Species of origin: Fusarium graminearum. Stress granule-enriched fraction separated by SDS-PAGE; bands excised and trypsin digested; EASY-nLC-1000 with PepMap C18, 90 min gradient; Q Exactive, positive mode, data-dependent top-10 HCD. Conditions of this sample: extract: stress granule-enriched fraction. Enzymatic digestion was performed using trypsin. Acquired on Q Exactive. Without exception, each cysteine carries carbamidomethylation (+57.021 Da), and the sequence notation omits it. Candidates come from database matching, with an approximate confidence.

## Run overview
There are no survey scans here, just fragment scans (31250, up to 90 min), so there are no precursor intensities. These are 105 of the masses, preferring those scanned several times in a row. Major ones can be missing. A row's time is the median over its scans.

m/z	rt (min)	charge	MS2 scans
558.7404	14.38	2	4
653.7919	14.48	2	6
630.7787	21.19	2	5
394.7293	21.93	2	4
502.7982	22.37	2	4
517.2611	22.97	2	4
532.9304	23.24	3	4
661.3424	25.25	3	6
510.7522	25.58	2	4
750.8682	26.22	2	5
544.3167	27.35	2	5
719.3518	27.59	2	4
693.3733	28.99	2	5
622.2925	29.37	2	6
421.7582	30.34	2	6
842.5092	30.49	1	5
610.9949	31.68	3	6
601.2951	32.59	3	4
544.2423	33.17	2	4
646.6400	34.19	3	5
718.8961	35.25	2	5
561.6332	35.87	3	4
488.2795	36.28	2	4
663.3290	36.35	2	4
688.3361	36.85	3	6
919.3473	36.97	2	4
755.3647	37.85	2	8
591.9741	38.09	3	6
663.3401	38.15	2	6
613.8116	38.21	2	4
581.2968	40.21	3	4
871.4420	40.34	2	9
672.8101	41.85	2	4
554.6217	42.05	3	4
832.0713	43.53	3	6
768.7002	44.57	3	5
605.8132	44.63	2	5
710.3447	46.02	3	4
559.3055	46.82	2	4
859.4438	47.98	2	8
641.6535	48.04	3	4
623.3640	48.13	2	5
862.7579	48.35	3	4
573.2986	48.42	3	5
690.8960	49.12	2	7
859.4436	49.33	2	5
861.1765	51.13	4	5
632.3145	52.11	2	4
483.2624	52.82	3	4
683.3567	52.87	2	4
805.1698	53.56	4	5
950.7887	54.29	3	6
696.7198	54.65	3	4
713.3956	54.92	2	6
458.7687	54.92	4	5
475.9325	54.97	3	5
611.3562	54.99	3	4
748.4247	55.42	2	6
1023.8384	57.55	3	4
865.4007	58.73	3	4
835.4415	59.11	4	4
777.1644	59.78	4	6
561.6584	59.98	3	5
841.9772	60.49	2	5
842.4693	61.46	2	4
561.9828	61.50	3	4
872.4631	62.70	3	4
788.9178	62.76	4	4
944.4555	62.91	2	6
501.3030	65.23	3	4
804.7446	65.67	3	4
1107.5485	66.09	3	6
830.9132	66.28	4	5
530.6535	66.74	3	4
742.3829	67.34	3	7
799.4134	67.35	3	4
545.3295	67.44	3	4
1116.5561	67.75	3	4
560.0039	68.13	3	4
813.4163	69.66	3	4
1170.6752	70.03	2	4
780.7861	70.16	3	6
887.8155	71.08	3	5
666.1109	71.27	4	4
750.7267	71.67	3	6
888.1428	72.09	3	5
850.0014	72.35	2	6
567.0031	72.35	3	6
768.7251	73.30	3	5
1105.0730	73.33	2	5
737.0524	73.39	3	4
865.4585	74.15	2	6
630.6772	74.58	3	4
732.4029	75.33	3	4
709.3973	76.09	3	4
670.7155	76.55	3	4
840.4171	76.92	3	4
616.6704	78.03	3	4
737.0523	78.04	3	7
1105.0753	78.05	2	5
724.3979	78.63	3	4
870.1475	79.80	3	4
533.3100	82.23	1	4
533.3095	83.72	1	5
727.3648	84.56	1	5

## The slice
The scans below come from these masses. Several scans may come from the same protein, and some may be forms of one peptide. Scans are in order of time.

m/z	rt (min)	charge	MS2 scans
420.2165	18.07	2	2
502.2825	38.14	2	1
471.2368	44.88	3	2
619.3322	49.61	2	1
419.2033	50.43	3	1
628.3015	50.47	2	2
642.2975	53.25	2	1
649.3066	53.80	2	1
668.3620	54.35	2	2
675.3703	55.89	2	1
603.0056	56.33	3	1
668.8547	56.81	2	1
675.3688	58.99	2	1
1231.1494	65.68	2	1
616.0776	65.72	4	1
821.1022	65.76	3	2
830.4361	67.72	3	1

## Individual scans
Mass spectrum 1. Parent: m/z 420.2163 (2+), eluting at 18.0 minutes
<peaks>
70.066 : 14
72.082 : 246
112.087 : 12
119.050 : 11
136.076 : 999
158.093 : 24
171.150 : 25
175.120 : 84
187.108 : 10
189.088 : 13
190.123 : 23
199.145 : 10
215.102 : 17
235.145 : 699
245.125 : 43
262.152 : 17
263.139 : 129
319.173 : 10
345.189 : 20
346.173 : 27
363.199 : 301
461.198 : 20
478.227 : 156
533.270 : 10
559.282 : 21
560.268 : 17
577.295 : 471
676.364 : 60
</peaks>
Identified fragments:
* 72.082 = imm(V)
* 112.087 = imm(R-17)
* 136.076 = imm(Y)
* 158.093 = y1-17
* 171.150 = VV-28 internal
* 175.120 = y1
* 187.108 = VD-28 internal
* 189.088 = TS internal
* 199.145 = VV internal
* 215.102 = VD internal
* 235.145 = a2
* 262.152 = y2
* 263.139 = b2
* 345.189 = y3-18
* 346.173 = y3-17
* 363.199 = y3
* 461.198 = y4-17
* 478.227 = y4
* 559.282 = y5-18
* 560.268 = b5-18
* 577.295 = y5
* 676.364 = y6
Call: YVVDTSR (prob. 99%)

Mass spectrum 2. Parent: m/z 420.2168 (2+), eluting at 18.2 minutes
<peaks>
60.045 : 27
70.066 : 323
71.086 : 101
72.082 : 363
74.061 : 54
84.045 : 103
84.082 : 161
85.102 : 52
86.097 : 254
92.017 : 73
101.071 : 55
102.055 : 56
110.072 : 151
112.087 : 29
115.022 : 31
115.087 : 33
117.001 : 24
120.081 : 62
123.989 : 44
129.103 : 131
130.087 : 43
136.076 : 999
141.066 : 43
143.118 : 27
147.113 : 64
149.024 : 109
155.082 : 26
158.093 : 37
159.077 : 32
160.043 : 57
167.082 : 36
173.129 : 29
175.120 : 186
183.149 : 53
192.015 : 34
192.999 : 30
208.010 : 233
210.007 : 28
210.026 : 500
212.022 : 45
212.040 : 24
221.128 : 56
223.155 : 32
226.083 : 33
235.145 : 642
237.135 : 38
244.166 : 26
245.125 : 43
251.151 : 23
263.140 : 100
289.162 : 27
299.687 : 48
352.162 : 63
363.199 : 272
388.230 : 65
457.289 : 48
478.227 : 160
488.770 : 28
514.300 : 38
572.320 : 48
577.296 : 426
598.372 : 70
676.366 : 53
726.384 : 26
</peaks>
Same precursor as scan 1 and at about the same time. Recurring here: that scan's b2, y1, y3, y4, y5 and y6.
Identified fragments:
* 60.045 = imm(S)
* 72.082 = imm(V)
* 74.061 = imm(T)
* 112.087 = imm(R-17)
* 136.076 = imm(Y)
* 158.093 = y1-17
* 175.120 = y1
* 235.145 = a2
* 263.140 = b2
* 363.199 = y3
* 478.227 = y4
* 577.296 = y5
* 676.366 = y6
Call: YVVDTSR (prob. 98%)

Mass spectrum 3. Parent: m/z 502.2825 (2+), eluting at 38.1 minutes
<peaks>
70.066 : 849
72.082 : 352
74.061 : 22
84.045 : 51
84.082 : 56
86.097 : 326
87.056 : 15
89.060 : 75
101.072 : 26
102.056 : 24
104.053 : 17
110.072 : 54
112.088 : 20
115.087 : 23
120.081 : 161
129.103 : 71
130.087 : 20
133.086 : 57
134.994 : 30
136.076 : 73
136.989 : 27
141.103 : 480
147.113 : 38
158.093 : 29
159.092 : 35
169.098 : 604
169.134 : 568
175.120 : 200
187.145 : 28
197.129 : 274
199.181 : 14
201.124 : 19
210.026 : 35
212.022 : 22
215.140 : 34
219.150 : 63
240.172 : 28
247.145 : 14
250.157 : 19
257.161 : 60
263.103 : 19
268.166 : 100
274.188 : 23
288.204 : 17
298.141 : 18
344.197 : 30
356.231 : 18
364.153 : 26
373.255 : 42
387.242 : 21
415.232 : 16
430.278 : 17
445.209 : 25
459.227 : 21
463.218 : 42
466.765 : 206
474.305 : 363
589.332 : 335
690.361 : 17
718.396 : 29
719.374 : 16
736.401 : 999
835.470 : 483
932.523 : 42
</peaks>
Identified fragments:
* 70.066 = imm(P)
* 72.082 = imm(V)
* 74.061 = imm(T)
* 112.088 = imm(R-17)
* 120.081 = imm(F)
* 141.103 = a2
* 158.093 = y1-17
* 169.098 = b2
* 169.134 = PV-28 internal
* 175.120 = y1
* 197.129 = PV internal
* 201.124 = TV internal
* 219.150 = VF-28 internal
* 240.172 = a3
* 247.145 = VF internal
* 250.157 = b3-18
* 257.161 = y2-17
* 263.103 = FD internal
* 268.166 = b3
* 274.188 = y2
* 344.197 = PVF internal
* 356.231 = y3-17
* 364.153 = FDT internal
* 373.255 = y3
* 387.242 = a4
* 415.232 = b4
* 459.227 = PVFD internal
* 463.218 = VFDT internal
* 466.765 = y8^2+
* 474.305 = y4
* 589.332 = y5
* 718.396 = y6-18
* 719.374 = y6-17
* 736.401 = y6
* 835.470 = y7
* 932.523 = y8
Call: APVFDTVVR (prob. 99%)

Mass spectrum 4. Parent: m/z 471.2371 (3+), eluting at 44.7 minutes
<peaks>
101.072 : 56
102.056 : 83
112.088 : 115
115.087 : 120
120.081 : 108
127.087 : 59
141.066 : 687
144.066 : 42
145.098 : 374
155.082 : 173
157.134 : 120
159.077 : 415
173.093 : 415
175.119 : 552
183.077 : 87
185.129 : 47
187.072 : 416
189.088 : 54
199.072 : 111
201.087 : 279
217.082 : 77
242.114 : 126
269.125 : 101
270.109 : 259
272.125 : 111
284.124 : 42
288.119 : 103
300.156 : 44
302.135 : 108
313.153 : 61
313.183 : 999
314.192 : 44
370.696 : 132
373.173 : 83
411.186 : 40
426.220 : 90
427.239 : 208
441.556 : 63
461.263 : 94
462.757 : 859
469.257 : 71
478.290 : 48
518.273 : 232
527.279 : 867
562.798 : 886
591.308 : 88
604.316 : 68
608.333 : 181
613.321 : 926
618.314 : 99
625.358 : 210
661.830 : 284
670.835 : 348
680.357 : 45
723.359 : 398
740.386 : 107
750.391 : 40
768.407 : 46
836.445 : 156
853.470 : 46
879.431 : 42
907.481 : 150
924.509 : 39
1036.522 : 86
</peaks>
Identified fragments:
* 102.056 = imm(E)
* 112.088 = imm(R-17)
* 120.081 = imm(F)
* 145.098 = TA-28 internal
* 155.082 = TA-18 internal
* 157.134 = AI-28 internal
* 159.077 = a2
* 173.093 = TA internal
* 175.119 = y1
* 183.077 = AE-18 internal
* 185.129 = AI internal
* 187.072 = b2
* 189.088 = DT-28 internal
* 199.072 = DT-18 internal
* 201.087 = AE internal
* 217.082 = DT internal
* 270.109 = b3-18
* 272.125 = AEA internal
* 284.124 = TAE-18 internal
* 288.119 = b3
* 300.156 = AID internal
* 302.135 = TAE internal
* 313.183 = y4^2+
* 314.192 = y2-17
* 370.696 = y5^2+
* 373.173 = TAEA internal
* 427.239 = y6^2+
* 461.263 = y3-17
* 462.757 = y7^2+
* 478.290 = y3
* 518.273 = y8-18^2+
* 527.279 = y8^2+
* 562.798 = y9^2+
* 604.316 = y10-18^2+
* 608.333 = y4-17
* 613.321 = y10^2+
* 625.358 = y4
* 661.830 = y11-18^2+
* 670.835 = y11^2+
* 723.359 = y5-17
* 740.386 = y5
* 836.445 = y6-17
* 853.470 = y6
* 907.481 = y7-17
* 924.509 = y7
* 1036.522 = y8-17
Call: ADTAEAIDFFRR (prob. 99%)

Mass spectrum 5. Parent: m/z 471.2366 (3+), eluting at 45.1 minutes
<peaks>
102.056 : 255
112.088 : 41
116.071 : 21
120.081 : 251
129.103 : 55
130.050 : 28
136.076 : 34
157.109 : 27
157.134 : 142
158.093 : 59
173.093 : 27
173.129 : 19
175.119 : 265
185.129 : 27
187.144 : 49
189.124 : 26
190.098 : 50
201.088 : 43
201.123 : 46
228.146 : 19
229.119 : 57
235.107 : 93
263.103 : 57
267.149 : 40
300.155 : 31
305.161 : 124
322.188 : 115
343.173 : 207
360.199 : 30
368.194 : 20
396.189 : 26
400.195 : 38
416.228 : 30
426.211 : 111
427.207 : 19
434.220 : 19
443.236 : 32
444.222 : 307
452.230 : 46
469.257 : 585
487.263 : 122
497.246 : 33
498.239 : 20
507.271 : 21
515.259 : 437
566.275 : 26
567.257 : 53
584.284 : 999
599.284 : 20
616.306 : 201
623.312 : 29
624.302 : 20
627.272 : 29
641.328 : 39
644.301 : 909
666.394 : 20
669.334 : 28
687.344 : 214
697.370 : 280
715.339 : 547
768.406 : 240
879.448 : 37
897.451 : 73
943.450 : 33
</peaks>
Identified fragments:
* 102.056 = imm(E)
* 112.088 = imm(R-17)
* 120.081 = imm(F)
* 157.109 = y1-18
* 157.134 = AI-28 internal
* 158.093 = y1-17
* 173.093 = TA internal
* 175.119 = y1
* 185.129 = AI internal
* 201.088 = AE internal
* 201.123 = ID-28 internal
* 228.146 = b2
* 229.119 = ID internal
* 235.107 = DF-28 internal
* 263.103 = DF internal
* 300.155 = AID internal
* 305.161 = y2-17
* 322.188 = y2
* 343.173 = b3
* 416.228 = a4
* 426.211 = b4-18
* 444.222 = b4
* 452.230 = y3-17
* 469.257 = y3
* 487.263 = a5
* 497.246 = b5-18
* 515.259 = b5
* 566.275 = y4-18
* 567.257 = y4-17
* 584.284 = y4
* 616.306 = a6
* 627.272 = b6-17
* 644.301 = b6
* 687.344 = a7
* 697.370 = y5
* 715.339 = b7
* 768.406 = y6
* 897.451 = y7
* 943.450 = b9
Call: RADTAEAIDFFR (prob. 99%)

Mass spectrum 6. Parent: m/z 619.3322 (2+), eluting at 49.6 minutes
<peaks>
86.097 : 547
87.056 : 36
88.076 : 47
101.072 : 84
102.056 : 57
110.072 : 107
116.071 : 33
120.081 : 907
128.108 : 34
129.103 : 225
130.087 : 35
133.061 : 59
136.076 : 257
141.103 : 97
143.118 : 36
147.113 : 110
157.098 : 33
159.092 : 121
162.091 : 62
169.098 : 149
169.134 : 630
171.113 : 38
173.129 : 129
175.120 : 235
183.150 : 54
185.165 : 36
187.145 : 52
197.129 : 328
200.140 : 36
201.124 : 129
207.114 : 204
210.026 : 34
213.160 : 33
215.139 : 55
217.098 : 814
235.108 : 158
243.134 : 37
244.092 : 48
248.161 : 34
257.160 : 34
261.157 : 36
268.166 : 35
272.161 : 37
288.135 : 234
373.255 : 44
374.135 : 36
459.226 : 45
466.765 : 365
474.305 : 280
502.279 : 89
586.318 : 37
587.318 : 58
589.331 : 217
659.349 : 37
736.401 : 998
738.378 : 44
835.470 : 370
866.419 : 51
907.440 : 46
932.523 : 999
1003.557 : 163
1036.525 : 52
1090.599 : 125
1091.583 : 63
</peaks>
Against scan 3, the neutral mass is about 234.10 Da heavier. The peaks in common include scan 3's y1, y3, y4, y5, y6, y7, y8 and y8^2+.
Identified fragments:
* 120.081 = imm(F)
* 141.103 = AP-28 internal
* 169.098 = AP internal
* 169.134 = PV-28 internal
* 173.129 = TV-28 internal
* 175.120 = y1
* 197.129 = PV internal
* 201.124 = TV internal
* 207.114 = a2
* 217.098 = b2-18
* 235.108 = b2
* 257.160 = y2-17
* 268.166 = APV internal
* 288.135 = b3-18
* 373.255 = y3
* 459.226 = PVFD internal
* 466.765 = y8^2+
* 474.305 = y4
* 502.279 = y9^2+
* 589.331 = y5
* 736.401 = y6
* 835.470 = y7
* 932.523 = y8
* 1003.557 = y9
* 1090.599 = y10
Call: FSAPVFDTVVR (prob. 99%)

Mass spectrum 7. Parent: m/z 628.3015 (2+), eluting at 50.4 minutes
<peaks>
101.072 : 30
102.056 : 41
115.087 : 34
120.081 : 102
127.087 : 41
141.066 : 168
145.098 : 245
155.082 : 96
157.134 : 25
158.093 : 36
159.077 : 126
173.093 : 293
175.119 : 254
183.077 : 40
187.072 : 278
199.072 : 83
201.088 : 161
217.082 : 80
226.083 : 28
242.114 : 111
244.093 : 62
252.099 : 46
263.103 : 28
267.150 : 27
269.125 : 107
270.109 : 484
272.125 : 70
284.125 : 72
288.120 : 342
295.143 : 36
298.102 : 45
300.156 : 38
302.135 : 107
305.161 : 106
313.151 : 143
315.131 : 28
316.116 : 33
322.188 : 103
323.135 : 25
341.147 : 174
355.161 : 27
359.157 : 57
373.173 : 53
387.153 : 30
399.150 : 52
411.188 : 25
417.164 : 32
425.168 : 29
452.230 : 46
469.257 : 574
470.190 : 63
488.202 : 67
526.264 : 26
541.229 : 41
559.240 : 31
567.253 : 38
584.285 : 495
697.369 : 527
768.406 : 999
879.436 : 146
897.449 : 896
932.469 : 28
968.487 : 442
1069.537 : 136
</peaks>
Relative to scan 5, this peptide measures about 156.10 Da lighter. Recurring here: scan 5's y1, y2, y3, y4, y5, y6 and y7. Moved by the same mass: scan 5's b3 to 187.072 (b2 here), b4 to 288.120 (b3 here), b5 to 359.157 (b4 here), b6 to 488.202 (b5 here), b7 to 559.240 (b6 here).
Identified fragments:
* 102.056 = imm(E)
* 120.081 = imm(F)
* 145.098 = TA-28 internal
* 155.082 = TA-18 internal
* 158.093 = y1-17
* 159.077 = a2
* 173.093 = TA internal
* 175.119 = y1
* 183.077 = AE-18 internal
* 187.072 = b2
* 199.072 = DT-18 internal
* 201.088 = AE internal
* 217.082 = DT internal
* 263.103 = DF internal
* 267.150 = FF-28 internal
* 270.109 = b3-18
* 272.125 = AEA internal
* 284.125 = TAE-18 internal
* 288.120 = b3
* 295.143 = FF internal
* 300.156 = AID internal
* 302.135 = TAE internal
* 305.161 = y2-17
* 322.188 = y2
* 341.147 = b4-18
* 359.157 = b4
* 373.173 = TAEA internal
* 417.164 = DTAE internal
* 452.230 = y3-17
* 469.257 = y3
* 470.190 = b5-18
* 488.202 = b5
* 526.264 = y9-18^2+
* 541.229 = b6-18
* 559.240 = b6
* 567.253 = y4-17
* 584.285 = y4
* 697.369 = y5
* 768.406 = y6
* 879.436 = y7-18
* 897.449 = y7
* 968.487 = y8
* 1069.537 = y9
Call: ADTAEAIDFFR (prob. 99%)

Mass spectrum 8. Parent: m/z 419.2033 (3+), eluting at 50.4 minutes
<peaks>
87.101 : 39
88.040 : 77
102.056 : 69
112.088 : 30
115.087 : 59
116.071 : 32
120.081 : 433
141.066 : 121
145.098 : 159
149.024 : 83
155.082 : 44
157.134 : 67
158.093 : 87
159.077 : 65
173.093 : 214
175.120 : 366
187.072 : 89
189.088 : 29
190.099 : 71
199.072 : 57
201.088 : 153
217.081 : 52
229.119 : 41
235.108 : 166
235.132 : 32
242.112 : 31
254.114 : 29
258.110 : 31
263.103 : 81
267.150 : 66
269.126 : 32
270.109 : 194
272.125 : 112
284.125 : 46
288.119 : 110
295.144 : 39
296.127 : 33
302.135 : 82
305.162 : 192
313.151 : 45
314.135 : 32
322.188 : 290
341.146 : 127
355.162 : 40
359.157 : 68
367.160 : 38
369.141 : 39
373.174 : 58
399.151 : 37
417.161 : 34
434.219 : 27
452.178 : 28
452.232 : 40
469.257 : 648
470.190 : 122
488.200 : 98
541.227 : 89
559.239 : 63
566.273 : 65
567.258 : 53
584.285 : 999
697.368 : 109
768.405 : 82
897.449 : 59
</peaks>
Same neutral mass as scan 7, at another charge and at about the same time. The peaks in common include that scan's b6, y1, y2, y3, y4, y5, y6 and y7.
Identified fragments:
* 88.040 = imm(D)
* 102.056 = imm(E)
* 112.088 = imm(R-17)
* 120.081 = imm(F)
* 145.098 = TA-28 internal
* 155.082 = TA-18 internal
* 158.093 = y1-17
* 159.077 = a2
* 173.093 = TA internal
* 175.120 = y1
* 187.072 = b2
* 189.088 = DT-28 internal
* 199.072 = DT-18 internal
* 201.088 = AE internal
* 217.081 = DT internal
* 229.119 = ID internal
* 235.108 = DF-28 internal
* 235.132 = y3^2+
* 254.114 = AEA-18 internal
* 263.103 = DF internal
* 267.150 = FF-28 internal
* 270.109 = b3-18
* 272.125 = AEA internal
* 284.125 = TAE-18 internal
* 288.119 = b3
* 295.144 = FF internal
* 302.135 = TAE internal
* 305.162 = y2-17
* 322.188 = y2
* 341.146 = b4-18
* 359.157 = b4
* 373.174 = TAEA internal
* 417.161 = DTAE internal
* 452.232 = y3-17
* 469.257 = y3
* 470.190 = b5-18
* 488.200 = b5
* 541.227 = b6-18
* 559.239 = b6
* 566.273 = y4-18
* 567.258 = y4-17
* 584.285 = y4
* 697.368 = y5
* 768.405 = y6
* 897.449 = y7
Call: ADTAEAIDFFR (prob. 99%)

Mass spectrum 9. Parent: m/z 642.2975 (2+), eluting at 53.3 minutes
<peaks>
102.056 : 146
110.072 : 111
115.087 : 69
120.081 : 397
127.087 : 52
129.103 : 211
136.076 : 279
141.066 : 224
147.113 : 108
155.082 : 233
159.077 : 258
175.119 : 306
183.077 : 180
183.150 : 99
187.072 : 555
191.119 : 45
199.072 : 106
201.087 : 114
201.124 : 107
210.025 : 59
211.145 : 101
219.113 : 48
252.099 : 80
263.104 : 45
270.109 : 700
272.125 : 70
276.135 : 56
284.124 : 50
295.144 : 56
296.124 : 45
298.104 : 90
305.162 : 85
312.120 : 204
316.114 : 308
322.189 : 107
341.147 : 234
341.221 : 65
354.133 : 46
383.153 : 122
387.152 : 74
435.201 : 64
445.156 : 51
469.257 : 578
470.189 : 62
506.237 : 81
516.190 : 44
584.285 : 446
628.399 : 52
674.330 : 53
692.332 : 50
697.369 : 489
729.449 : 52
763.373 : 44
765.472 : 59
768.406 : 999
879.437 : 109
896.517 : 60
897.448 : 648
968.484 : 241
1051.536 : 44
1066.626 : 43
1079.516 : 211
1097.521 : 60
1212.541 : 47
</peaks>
Compared with scan 7, the neutral mass is about 27.99 Da heavier. Recurring here: scan 7's y1, y2, y3, y4, y5, y6, y7 and y8. Moved by the same mass: scan 7's b3 to 316.114, b4 to 387.152, b5 to 516.190, y9 to 1097.521.
Identified fragments:
* 102.056 = imm(E)
* 120.081 = imm(F)
* 159.077 = a2
* 175.119 = y1
* 183.077 = T(fo)A-18 internal
* 187.072 = b2
* 201.087 = T(fo)A internal
* 263.104 = DF internal
* 272.125 = AEA internal
* 295.144 = FF internal
* 298.104 = b3-18
* 305.162 = y2-17
* 316.114 = b3
* 322.189 = y2
* 387.152 = b4
* 445.156 = DT(fo)AE internal
* 469.257 = y3
* 516.190 = b5
* 584.285 = y4
* 697.369 = y5
* 768.406 = y6
* 879.437 = y7-18
* 897.448 = y7
* 968.484 = y8
* 1079.516 = y9-18
* 1097.521 = y9
Call: ADT(fo)AEAIDFFR (prob. 90%)

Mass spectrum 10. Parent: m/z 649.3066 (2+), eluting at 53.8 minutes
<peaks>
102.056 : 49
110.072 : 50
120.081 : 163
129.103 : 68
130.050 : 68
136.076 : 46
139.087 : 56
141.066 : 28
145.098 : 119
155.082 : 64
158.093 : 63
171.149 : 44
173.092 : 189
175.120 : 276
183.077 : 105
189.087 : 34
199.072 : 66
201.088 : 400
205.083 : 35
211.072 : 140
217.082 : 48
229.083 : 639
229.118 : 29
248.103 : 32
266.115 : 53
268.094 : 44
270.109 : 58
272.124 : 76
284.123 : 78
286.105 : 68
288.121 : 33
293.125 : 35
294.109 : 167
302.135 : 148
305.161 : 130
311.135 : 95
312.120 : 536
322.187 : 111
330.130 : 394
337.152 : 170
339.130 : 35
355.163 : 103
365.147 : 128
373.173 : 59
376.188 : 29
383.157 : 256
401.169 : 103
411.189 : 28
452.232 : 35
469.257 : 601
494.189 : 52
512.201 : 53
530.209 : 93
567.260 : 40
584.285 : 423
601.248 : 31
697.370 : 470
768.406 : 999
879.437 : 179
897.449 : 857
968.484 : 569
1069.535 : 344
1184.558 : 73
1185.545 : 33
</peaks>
Relative to scan 7, the neutral mass is about 42.01 Da heavier. The peaks in common include scan 7's y2, y3, y4, y5, y6, y7, y8 and y9. Moved by the same mass: that scan's b2 to 229.083, b3 to 330.130, b4 to 401.169, b5 to 530.209, b6 to 601.248.
Identified fragments:
* 102.056 = imm(E)
* 120.081 = imm(F)
* 145.098 = TA-28 internal
* 155.082 = TA-18 internal
* 158.093 = y1-17
* 173.092 = TA internal
* 175.120 = y1
* 189.087 = DT-28 internal
* 199.072 = DT-18 internal
* 201.088 = a2
* 211.072 = b2-18
* 217.082 = DT internal
* 229.083 = b2
* 229.118 = ID internal
* 270.109 = DTA-18 internal
* 272.124 = AEA internal
* 288.121 = DTA internal
* 302.135 = a3
* 305.161 = y2-17
* 312.120 = b3-18
* 322.187 = y2
* 330.130 = b3
* 373.173 = a4
* 376.188 = IDF internal
* 383.157 = b4-18
* 401.169 = b4
* 452.232 = y3-17
* 469.257 = y3
* 512.201 = b5-18
* 530.209 = b5
* 567.260 = y4-17
* 584.285 = y4
* 601.248 = b6
* 697.370 = y5
* 768.406 = y6
* 879.437 = y7-18
* 897.449 = y7
* 968.484 = y8
* 1069.535 = y9
* 1184.558 = y10
Call: (ac)-ADTAEAIDFFR (prob. 90%)

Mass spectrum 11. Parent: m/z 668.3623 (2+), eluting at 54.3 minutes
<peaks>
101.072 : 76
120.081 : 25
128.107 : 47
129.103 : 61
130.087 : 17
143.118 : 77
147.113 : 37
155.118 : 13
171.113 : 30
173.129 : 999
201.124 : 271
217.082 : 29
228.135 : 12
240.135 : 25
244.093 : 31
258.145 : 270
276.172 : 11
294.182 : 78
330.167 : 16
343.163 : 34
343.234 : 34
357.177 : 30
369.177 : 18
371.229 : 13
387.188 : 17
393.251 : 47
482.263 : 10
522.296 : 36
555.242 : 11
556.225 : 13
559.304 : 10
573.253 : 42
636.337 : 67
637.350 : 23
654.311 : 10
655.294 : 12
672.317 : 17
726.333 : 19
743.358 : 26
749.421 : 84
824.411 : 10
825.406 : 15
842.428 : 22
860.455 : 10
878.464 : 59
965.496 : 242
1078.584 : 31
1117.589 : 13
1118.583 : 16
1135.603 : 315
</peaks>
Identified fragments:
* 120.081 = imm(F)
* 129.103 = y1-18
* 130.087 = y1-17
* 143.118 = GL-28 internal
* 147.113 = y1
* 171.113 = GL internal
* 173.129 = a2
* 201.124 = b2
* 217.082 = SE internal
* 228.135 = LN internal
* 240.135 = b3-18
* 244.093 = NE internal
* 258.145 = b3
* 276.172 = y2-18
* 294.182 = y2
* 330.167 = LSE internal
* 343.163 = NEV internal
* 343.234 = a4
* 357.177 = ELN internal
* 371.229 = b4
* 387.188 = GLSE internal
* 393.251 = y3
* 522.296 = y4
* 559.304 = y10-18^2+
* 636.337 = y5
* 749.421 = y6
* 860.455 = y7-18
* 878.464 = y7
* 965.496 = y8
* 1078.584 = y9
* 1117.589 = y10-18
* 1118.583 = y10-17
* 1135.603 = y10
Call: TVGLSELNEVFK (prob. 99%)

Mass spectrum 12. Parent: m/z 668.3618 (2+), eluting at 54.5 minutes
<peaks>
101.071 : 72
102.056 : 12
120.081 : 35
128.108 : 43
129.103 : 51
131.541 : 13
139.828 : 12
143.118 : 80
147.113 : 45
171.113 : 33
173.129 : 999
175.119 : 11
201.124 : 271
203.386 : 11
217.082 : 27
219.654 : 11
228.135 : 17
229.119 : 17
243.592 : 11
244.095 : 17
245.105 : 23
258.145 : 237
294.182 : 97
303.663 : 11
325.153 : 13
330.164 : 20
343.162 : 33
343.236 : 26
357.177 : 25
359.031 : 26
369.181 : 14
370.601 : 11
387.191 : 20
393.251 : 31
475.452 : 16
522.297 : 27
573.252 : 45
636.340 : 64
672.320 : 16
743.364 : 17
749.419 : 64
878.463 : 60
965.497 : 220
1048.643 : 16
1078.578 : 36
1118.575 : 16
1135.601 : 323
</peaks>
The same precursor as scan 11 and at about the same time. Recurring here: scan 11's y3, y4, y5, y6, y7, y8, y9 and y10.
Identified fragments:
* 102.056 = imm(E)
* 120.081 = imm(F)
* 129.103 = y1-18
* 143.118 = GL-28 internal
* 147.113 = y1
* 171.113 = GL internal
* 173.129 = a2
* 201.124 = b2
* 217.082 = SE internal
* 228.135 = LN internal
* 229.119 = EV internal
* 244.095 = NE internal
* 258.145 = b3
* 294.182 = y2
* 325.153 = NEV-18 internal
* 330.164 = LSE internal
* 343.162 = NEV internal
* 357.177 = ELN internal
* 387.191 = GLSE internal
* 393.251 = y3
* 522.297 = y4
* 636.340 = y5
* 749.419 = y6
* 878.463 = y7
* 965.497 = y8
* 1078.578 = y9
* 1118.575 = y10-17
* 1135.601 = y10
Call: TVGLSELNEVFK (prob. 99%)

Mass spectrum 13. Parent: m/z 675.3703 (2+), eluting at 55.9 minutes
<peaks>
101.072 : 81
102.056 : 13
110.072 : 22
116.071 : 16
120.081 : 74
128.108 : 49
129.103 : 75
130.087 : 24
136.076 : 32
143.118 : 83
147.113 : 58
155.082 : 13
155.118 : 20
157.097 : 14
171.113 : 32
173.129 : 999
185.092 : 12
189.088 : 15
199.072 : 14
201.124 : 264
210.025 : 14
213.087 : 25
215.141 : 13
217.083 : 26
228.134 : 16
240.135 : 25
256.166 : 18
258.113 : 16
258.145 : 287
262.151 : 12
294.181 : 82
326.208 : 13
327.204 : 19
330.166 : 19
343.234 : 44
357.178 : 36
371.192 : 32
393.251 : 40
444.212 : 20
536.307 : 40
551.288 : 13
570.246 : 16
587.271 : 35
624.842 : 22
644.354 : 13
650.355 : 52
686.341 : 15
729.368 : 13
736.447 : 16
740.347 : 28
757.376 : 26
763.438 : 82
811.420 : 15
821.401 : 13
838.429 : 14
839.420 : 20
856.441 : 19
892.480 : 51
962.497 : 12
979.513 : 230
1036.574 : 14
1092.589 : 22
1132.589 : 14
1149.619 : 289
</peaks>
Relative to scan 11, this peptide measures about 14.02 Da heavier. Recurring here: scan 11's b2, b3, y1, y2 and y3. Moved by the same mass: scan 11's y4 to 536.307, y5 to 650.355, y6 to 763.438, y7 to 892.480, y8 to 979.513.
Identified fragments:
* 102.056 = imm(E)
* 120.081 = imm(F)
* 129.103 = y1-18
* 130.087 = y1-17
* 143.118 = GL-28 internal
* 147.113 = y1
* 157.097 = VG internal
* 171.113 = GL internal
* 173.129 = a2
* 189.088 = SE-28 internal
* 199.072 = SE-18 internal
* 201.124 = b2
* 217.083 = SE internal
* 228.134 = LN internal
* 240.135 = b3-18
* 258.145 = b3
* 294.181 = y2
* 330.166 = LSE internal
* 357.178 = ELN internal
* 371.192 = LNE(me) internal
* 393.251 = y3
* 444.212 = SELN internal
* 536.307 = y4
* 624.842 = y11^2+
* 650.355 = y5
* 763.438 = y6
* 892.480 = y7
* 979.513 = y8
* 1092.589 = y9
* 1132.589 = y10-17
* 1149.619 = y10
Call: TVGLSELNE(me)VFK (prob. 90%)

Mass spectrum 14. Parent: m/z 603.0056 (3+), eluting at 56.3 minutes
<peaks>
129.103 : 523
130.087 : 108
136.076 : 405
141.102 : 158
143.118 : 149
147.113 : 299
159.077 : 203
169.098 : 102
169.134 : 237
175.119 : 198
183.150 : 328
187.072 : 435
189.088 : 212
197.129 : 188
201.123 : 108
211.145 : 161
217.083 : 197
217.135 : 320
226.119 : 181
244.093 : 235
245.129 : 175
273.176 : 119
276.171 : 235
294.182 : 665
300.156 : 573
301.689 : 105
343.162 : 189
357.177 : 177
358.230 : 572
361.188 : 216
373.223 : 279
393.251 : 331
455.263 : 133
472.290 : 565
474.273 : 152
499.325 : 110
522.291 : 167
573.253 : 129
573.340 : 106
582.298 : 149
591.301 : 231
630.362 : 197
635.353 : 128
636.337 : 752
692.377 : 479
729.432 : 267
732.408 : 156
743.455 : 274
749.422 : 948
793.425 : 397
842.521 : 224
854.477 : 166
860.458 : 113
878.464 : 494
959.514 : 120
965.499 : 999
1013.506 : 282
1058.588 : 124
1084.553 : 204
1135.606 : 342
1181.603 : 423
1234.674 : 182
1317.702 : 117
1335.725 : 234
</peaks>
Compared with scan 11, this peptide measures about 471.28 Da heavier. Shared peaks include scan 11's y2, y3, y4, y5, y6, y7, y8 and y10. Moved by the same mass: scan 11's b3 to 729.432 (b7 here), b4 to 842.521 (b8 here).
Identified fragments:
* 129.103 = y1-18
* 130.087 = y1-17
* 147.113 = y1
* 169.134 = a2
* 189.088 = SE-28 internal
* 197.129 = b2
* 201.123 = TV internal
* 217.083 = SE internal
* 217.135 = PF-28 internal
* 244.093 = NE internal
* 245.129 = PF internal
* 276.171 = y2-18
* 294.182 = y2
* 343.162 = NEV internal
* 357.177 = ELN internal
* 373.223 = PFK internal
* 393.251 = y3
* 455.263 = b4-17
* 472.290 = b4
* 474.273 = PFKT internal
* 522.291 = y4
* 573.340 = b5
* 630.362 = PFKTVG internal
* 636.337 = y5
* 729.432 = b7
* 732.408 = y13^2+
* 749.422 = y6
* 842.521 = b8
* 854.477 = y15^2+
* 860.458 = y7-18
* 878.464 = y7
* 965.499 = y8
* 1058.588 = b10
* 1135.606 = y10
* 1234.674 = y11
* 1317.702 = y12-18
* 1335.725 = y12
Call: VPFKTVGLSELNEVFK (prob. 99%)

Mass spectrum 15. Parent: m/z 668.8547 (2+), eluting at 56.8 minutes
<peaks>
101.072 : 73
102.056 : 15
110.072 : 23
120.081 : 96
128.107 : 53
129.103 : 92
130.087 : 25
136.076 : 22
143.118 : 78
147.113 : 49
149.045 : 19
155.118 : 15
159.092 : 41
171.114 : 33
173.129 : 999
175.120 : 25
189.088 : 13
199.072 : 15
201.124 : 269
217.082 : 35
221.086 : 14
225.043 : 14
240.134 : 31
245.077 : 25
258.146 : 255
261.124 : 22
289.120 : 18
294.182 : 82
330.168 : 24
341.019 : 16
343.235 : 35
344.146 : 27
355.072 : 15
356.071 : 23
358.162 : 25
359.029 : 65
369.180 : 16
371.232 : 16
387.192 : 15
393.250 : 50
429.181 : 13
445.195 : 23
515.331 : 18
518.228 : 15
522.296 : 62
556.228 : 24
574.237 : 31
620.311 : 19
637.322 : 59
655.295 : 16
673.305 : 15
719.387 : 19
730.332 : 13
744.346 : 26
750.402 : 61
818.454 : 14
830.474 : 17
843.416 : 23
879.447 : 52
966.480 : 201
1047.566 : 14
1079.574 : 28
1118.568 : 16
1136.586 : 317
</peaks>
Compared with scan 11, the neutral mass is about 0.98 Da heavier. Shared peaks include scan 11's b2, b3, b4, y1, y2, y3 and y4. Moved by the same mass: that scan's y5 to 637.322, y6 to 750.402, y7 to 879.447, y8 to 966.480, y9 to 1079.574.
Identified fragments:
* 102.056 = imm(E)
* 120.081 = imm(F)
* 129.103 = y1-18
* 130.087 = y1-17
* 143.118 = GL-28 internal
* 147.113 = y1
* 171.114 = GL internal
* 173.129 = a2
* 189.088 = SE-28 internal
* 199.072 = SE-18 internal
* 201.124 = b2
* 217.082 = SE internal
* 240.134 = b3-18
* 245.077 = N(deam)E internal
* 258.146 = b3
* 294.182 = y2
* 330.168 = LSE internal
* 343.235 = a4
* 344.146 = N(deam)EV internal
* 358.162 = ELN(deam) internal
* 371.232 = b4
* 393.250 = y3
* 445.195 = SELN(deam) internal
* 522.296 = y4
* 637.322 = y5
* 750.402 = y6
* 879.447 = y7
* 966.480 = y8
* 1079.574 = y9
* 1118.568 = y10-18
* 1136.586 = y10
Call: TVGLSELN(deam)EVFK (prob. 99%)

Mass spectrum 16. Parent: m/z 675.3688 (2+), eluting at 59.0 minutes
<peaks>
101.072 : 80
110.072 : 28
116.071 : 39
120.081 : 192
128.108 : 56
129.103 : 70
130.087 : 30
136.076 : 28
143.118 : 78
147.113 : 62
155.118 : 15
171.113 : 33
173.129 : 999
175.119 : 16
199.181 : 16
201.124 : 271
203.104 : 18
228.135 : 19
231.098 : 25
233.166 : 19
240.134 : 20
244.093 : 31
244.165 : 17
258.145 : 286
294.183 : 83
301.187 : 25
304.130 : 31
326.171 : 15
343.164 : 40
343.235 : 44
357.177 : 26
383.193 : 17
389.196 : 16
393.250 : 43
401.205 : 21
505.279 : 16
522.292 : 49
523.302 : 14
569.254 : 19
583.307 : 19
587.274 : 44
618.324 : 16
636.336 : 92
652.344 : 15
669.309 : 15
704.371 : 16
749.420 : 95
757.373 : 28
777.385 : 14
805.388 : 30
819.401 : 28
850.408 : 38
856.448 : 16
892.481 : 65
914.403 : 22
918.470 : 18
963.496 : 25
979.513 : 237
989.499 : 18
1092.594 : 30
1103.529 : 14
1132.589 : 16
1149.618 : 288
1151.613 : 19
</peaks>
The same precursor as scan 13, but 3 min later. A modification may sit on another residue here, which would move the fragments between the two sites. Recurring here: scan 13's b3, y1, y2, y3, y7, y8, y9 and y10.
Identified fragments:
* 120.081 = imm(F)
* 129.103 = y1-18
* 130.087 = y1-17
* 143.118 = GL-28 internal
* 147.113 = y1
* 171.113 = GL internal
* 173.129 = a2
* 201.124 = b2
* 203.104 = SE(me)-28 internal
* 228.135 = LN internal
* 231.098 = SE(me) internal
* 240.134 = b3-18
* 244.093 = NE internal
* 258.145 = b3
* 294.183 = y2
* 343.164 = NEV internal
* 357.177 = LNE internal
* 393.250 = y3
* 401.205 = GLSE(me) internal
* 522.292 = y4
* 583.307 = b6-18
* 618.324 = y5-18
* 636.336 = y5
* 749.420 = y6
* 892.481 = y7
* 979.513 = y8
* 1092.594 = y9
* 1132.589 = y10-17
* 1149.618 = y10
Call: TVGLSE(me)LNEVFK (prob. 90%)

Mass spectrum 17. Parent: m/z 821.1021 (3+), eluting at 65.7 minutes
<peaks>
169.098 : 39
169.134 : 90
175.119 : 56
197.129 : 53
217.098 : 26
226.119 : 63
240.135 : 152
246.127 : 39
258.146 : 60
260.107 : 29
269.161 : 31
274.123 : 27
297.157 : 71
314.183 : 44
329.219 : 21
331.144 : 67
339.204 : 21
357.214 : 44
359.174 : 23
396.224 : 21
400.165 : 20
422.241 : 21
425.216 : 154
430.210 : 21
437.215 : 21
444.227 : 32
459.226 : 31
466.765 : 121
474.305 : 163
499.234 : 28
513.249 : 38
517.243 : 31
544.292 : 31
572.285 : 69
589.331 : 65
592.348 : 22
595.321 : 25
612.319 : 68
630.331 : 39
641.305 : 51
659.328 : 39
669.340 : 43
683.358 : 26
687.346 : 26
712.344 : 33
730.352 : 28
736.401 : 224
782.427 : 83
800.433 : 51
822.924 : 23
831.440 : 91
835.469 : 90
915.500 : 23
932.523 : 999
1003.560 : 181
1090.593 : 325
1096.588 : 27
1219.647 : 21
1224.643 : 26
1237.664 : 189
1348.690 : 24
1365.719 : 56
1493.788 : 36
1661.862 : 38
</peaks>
Compared with scan 6, the neutral mass is about 1223.63 Da heavier. Recurring here: that scan's y4, y5, y6, y7, y8, y8^2+, y9 and y10.
Identified fragments:
* 169.098 = PA internal
* 169.134 = PV-28 internal
* 175.119 = y1
* 197.129 = PV internal
* 226.119 = PAG internal
* 240.135 = b3-18
* 246.127 = CI-28 internal
* 258.146 = b3
* 260.107 = VC internal
* 274.123 = CI internal
* 297.157 = PAGA internal
* 329.219 = a4
* 331.144 = CIG internal
* 339.204 = b4-18
* 357.214 = b4
* 359.174 = VVC internal
* 425.216 = PAGAQ internal
* 430.210 = VCIG internal
* 444.227 = CIGL internal
* 459.226 = PVFD internal
* 466.765 = y8^2+
* 474.305 = y4
* 499.234 = b5-18
* 517.243 = b5
* 572.285 = PAGAQF internal
* 589.331 = y5
* 612.319 = b6-18
* 630.331 = b6
* 669.340 = b7-18
* 683.358 = y12^2+
* 687.346 = b7
* 736.401 = y6
* 782.427 = b8-18
* 800.433 = b8
* 822.924 = y16-17^2+
* 831.440 = y16^2+
* 835.469 = y7
* 915.500 = y8-17
* 932.523 = y8
* 1003.560 = y9
* 1090.593 = y10
* 1096.588 = b12
* 1219.647 = y11-18
* 1224.643 = b13
* 1237.664 = y11
* 1348.690 = y12-17
* 1365.719 = y12
* 1493.788 = y14
* 1661.862 = y16
Call: GTVVCIGLPAGAQFSAPVFDTVVR (prob. 99%)

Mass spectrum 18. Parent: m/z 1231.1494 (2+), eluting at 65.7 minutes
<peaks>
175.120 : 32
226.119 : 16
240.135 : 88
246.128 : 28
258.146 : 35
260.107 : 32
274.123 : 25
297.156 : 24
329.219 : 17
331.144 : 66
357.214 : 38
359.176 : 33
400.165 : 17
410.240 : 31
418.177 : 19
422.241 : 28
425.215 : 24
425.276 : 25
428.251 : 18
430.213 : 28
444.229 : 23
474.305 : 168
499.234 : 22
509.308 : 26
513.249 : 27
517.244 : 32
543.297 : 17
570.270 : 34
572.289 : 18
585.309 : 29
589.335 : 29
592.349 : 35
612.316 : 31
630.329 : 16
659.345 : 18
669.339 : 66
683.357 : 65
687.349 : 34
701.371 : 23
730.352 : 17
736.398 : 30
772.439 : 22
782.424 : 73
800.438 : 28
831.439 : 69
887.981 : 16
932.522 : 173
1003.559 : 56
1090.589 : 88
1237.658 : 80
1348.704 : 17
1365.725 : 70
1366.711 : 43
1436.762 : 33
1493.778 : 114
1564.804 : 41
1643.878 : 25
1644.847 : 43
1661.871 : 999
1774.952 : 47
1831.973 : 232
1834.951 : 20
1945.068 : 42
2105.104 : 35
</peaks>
Same neutral mass as scan 17, in a different charge state and at about the same time. The peaks in common include scan 17's y9, y10, y11, y12, y12^2+, y14, y16 and y16^2+.
Identified fragments:
* 175.120 = y1
* 226.119 = PAG internal
* 240.135 = b3-18
* 246.128 = CI-28 internal
* 258.146 = b3
* 260.107 = VC internal
* 274.123 = CI internal
* 297.156 = PAGA internal
* 329.219 = a4
* 331.144 = CIG internal
* 357.214 = b4
* 359.176 = VVC internal
* 425.215 = PAGAQ internal
* 430.213 = VCIG internal
* 444.229 = CIGL internal
* 474.305 = y4
* 499.234 = b5-18
* 517.244 = b5
* 589.335 = y5
* 612.316 = b6-18
* 630.329 = b6
* 659.345 = PVFDTV internal
* 669.339 = b7-18
* 683.357 = y12^2+
* 687.349 = b7
* 736.398 = y6
* 772.439 = a8
* 782.424 = b8-18
* 800.438 = b8
* 831.439 = y16^2+
* 887.981 = y17^2+
* 932.522 = y8
* 1003.559 = y9
* 1090.589 = y10
* 1237.658 = y11
* 1348.704 = y12-17
* 1365.725 = y12
* 1436.762 = y13
* 1493.778 = y14
* 1564.804 = y15
* 1644.847 = y16-17
* 1661.871 = y16
* 1774.952 = y17
* 1831.973 = y18
* 1945.068 = y19
* 2105.104 = y20
Call: GTVVCIGLPAGAQFSAPVFDTVVR (prob. 99%)

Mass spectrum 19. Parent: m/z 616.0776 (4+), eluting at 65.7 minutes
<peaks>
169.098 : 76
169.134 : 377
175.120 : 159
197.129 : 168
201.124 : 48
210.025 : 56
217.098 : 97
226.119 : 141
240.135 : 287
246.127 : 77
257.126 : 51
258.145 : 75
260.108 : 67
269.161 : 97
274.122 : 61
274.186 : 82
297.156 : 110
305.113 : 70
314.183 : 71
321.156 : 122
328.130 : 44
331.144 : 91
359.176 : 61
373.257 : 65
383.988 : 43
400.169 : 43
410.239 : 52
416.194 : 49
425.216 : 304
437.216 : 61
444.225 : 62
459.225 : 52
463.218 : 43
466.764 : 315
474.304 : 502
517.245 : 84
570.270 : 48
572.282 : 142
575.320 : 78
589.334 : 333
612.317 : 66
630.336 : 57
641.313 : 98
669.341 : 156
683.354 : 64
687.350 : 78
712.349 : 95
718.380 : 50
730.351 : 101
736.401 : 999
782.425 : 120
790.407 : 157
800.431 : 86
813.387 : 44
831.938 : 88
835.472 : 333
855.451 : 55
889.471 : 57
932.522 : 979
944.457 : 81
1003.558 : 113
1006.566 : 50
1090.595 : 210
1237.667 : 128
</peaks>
The same neutral mass as scan 18, at another charge and at about the same time. The peaks in common include scan 18's y1, y4, y5, y6, y8, y9, y10 and y11.
Identified fragments:
* 169.098 = PA internal
* 169.134 = PV-28 internal
* 175.120 = y1
* 197.129 = PV internal
* 201.124 = TV internal
* 226.119 = PAG internal
* 240.135 = b3-18
* 246.127 = CI-28 internal
* 257.126 = GAQ internal
* 258.145 = b3
* 260.108 = VC internal
* 274.122 = CI internal
* 274.186 = y2
* 297.156 = PAGA internal
* 331.144 = CIG internal
* 359.176 = VVC internal
* 373.257 = y3
* 425.216 = PAGAQ internal
* 444.225 = CIGL internal
* 459.225 = PVFD internal
* 463.218 = VFDT internal
* 466.764 = y8^2+
* 474.304 = y4
* 517.245 = b5
* 572.282 = PAGAQF internal
* 589.334 = y5
* 612.317 = b6-18
* 630.336 = b6
* 669.341 = b7-18
* 687.350 = b7
* 736.401 = y6
* 782.425 = b8-18
* 800.431 = b8
* 835.472 = y7
* 932.522 = y8
* 1003.558 = y9
* 1090.595 = y10
* 1237.667 = y11
Call: GTVVCIGLPAGAQFSAPVFDTVVR (prob. 99%)

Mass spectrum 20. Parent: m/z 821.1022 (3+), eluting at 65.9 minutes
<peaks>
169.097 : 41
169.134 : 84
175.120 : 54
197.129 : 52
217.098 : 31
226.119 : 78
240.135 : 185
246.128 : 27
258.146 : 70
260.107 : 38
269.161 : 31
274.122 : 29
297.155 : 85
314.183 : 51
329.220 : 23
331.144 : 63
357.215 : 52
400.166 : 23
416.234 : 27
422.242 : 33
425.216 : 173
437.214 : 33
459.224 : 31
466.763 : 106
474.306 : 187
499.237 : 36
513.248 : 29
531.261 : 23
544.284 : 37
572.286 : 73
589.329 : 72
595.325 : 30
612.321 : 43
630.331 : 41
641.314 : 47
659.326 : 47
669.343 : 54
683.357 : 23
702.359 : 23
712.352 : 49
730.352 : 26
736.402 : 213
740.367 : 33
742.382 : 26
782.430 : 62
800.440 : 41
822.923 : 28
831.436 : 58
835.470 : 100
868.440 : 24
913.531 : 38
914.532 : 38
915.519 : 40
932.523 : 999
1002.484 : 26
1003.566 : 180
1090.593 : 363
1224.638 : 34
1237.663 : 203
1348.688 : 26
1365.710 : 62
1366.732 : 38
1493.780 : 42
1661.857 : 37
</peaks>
Same precursor as scan 17 and at about the same time. Recurring here: scan 17's y9, y10, y11, y12, y12^2+, y14, y16 and y16^2+.
Identified fragments:
* 169.097 = PA internal
* 169.134 = PV-28 internal
* 175.120 = y1
* 197.129 = PV internal
* 226.119 = PAG internal
* 240.135 = b3-18
* 246.128 = CI-28 internal
* 258.146 = b3
* 260.107 = VC internal
* 274.122 = CI internal
* 297.155 = PAGA internal
* 329.220 = a4
* 331.144 = CIG internal
* 357.215 = b4
* 425.216 = PAGAQ internal
* 459.224 = PVFD internal
* 466.763 = y8^2+
* 474.306 = y4
* 499.237 = b5-18
* 572.286 = PAGAQF internal
* 589.329 = y5
* 612.321 = b6-18
* 630.331 = b6
* 669.343 = b7-18
* 683.357 = y12^2+
* 736.402 = y6
* 782.430 = b8-18
* 800.440 = b8
* 822.923 = y16-17^2+
* 831.436 = y16^2+
* 835.470 = y7
* 932.523 = y8
* 1003.566 = y9
* 1090.593 = y10
* 1224.638 = b13
* 1237.663 = y11
* 1348.688 = y12-17
* 1365.710 = y12
* 1493.780 = y14
* 1661.857 = y16
Call: GTVVCIGLPAGAQFSAPVFDTVVR (prob. 99%)

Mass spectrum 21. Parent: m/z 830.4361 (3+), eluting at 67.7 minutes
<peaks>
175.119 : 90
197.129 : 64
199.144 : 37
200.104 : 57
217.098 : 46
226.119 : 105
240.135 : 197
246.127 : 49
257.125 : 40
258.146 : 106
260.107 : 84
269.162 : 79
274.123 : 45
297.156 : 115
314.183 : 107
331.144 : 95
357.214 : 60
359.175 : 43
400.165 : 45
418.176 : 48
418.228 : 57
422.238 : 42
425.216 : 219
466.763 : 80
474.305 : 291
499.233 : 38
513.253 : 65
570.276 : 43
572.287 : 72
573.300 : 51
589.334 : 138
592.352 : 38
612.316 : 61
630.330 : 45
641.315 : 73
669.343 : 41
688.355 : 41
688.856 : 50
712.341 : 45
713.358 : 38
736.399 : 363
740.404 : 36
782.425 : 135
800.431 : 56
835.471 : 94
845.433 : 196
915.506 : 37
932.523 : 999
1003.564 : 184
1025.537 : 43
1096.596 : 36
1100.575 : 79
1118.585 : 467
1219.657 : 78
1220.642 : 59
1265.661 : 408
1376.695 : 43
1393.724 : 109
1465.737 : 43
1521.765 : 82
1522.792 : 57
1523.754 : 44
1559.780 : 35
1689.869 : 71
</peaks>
Against scan 20, the neutral mass is about 28.00 Da heavier. Shared peaks include that scan's y1, y4, y5, y6, y7, y8, y8^2+ and y9. Shifted by that mass: that scan's y10 to 1118.585, y11 to 1265.661, y12 to 1393.724, y14 to 1521.765, y16 to 1689.869.
Identified fragments:
* 175.119 = y1
* 197.129 = PV internal
* 199.144 = VV internal
* 200.104 = AQ internal
* 226.119 = PAG internal
* 240.135 = b3-18
* 246.127 = CI-28 internal
* 257.125 = GAQ internal
* 258.146 = b3
* 260.107 = VC internal
* 274.123 = CI internal
* 297.156 = PAGA internal
* 331.144 = CIG internal
* 357.214 = b4
* 359.175 = VVC internal
* 425.216 = PAGAQ internal
* 466.763 = y8^2+
* 474.305 = y4
* 499.233 = b5-18
* 572.287 = PAGAQF internal
* 589.334 = y5
* 612.316 = b6-18
* 630.330 = b6
* 669.343 = b7-18
* 688.355 = y12-18^2+
* 688.856 = y12-17^2+
* 736.399 = y6
* 782.425 = b8-18
* 800.431 = b8
* 835.471 = y7
* 845.433 = y16^2+
* 915.506 = y8-17
* 932.523 = y8
* 1003.564 = y9
* 1025.537 = b11
* 1096.596 = b12
* 1100.575 = y10-18
* 1118.585 = y10
* 1265.661 = y11
* 1376.695 = y12-17
* 1393.724 = y12
* 1521.765 = y14
* 1689.869 = y16
Call: GTVVCIGLPAGAQFS(fo)APVFDTVVR (prob. 90%)

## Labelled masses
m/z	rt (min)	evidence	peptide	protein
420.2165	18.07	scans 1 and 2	YVVDTSR	alcohol dehydrogenase (A0A2H3HJW1)
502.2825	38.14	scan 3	APVFDTVVR	alcohol dehydrogenase (A0A2H3HJW1)
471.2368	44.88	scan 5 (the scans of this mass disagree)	RADTAEAIDFFR	alcohol dehydrogenase (A0A2H3HJW1)
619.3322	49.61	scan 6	FSAPVFDTVVR	alcohol dehydrogenase (A0A2H3HJW1)
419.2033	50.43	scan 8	ADTAEAIDFFR	alcohol dehydrogenase (A0A2H3HJW1)
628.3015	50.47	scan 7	ADTAEAIDFFR	alcohol dehydrogenase (A0A2H3HJW1)
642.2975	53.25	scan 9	ADT(fo)AEAIDFFR	alcohol dehydrogenase (A0A2H3HJW1)
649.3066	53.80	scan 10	(ac)-ADTAEAIDFFR	alcohol dehydrogenase (A0A2H3HJW1)
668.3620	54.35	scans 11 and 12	TVGLSELNEVFK	alcohol dehydrogenase (A0A2H3HJW1)
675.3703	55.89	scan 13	TVGLSELNE(me)VFK	alcohol dehydrogenase (A0A2H3HJW1)
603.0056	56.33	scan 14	VPFKTVGLSELNEVFK	alcohol dehydrogenase (A0A2H3HJW1)
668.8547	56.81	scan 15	TVGLSELN(deam)EVFK	alcohol dehydrogenase (A0A2H3HJW1)
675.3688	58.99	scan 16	TVGLSE(me)LNEVFK	alcohol dehydrogenase (A0A2H3HJW1)
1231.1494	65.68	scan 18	GTVVCIGLPAGAQFSAPVFDTVVR	alcohol dehydrogenase (A0A2H3HJW1)
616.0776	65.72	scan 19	GTVVCIGLPAGAQFSAPVFDTVVR	alcohol dehydrogenase (A0A2H3HJW1)
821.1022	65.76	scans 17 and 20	GTVVCIGLPAGAQFSAPVFDTVVR	alcohol dehydrogenase (A0A2H3HJW1)
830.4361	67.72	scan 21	GTVVCIGLPAGAQFS(fo)APVFDTVVR	alcohol dehydrogenase (A0A2H3HJW1)

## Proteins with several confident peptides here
- Scans 1, 2, 3, 4, 5, 6, 7, 8, 9, 10, 11, 12, 13, 14, 15, 16, 17, 18, 19, 20 and 21: 9 peptides of alcohol dehydrogenase (FUG_LOCUS474722, A0A2H3HJW1, Gibberella zeae). These scans cover residues 269-292, 304-316, 321-336 and 347-353 of its 353 residues.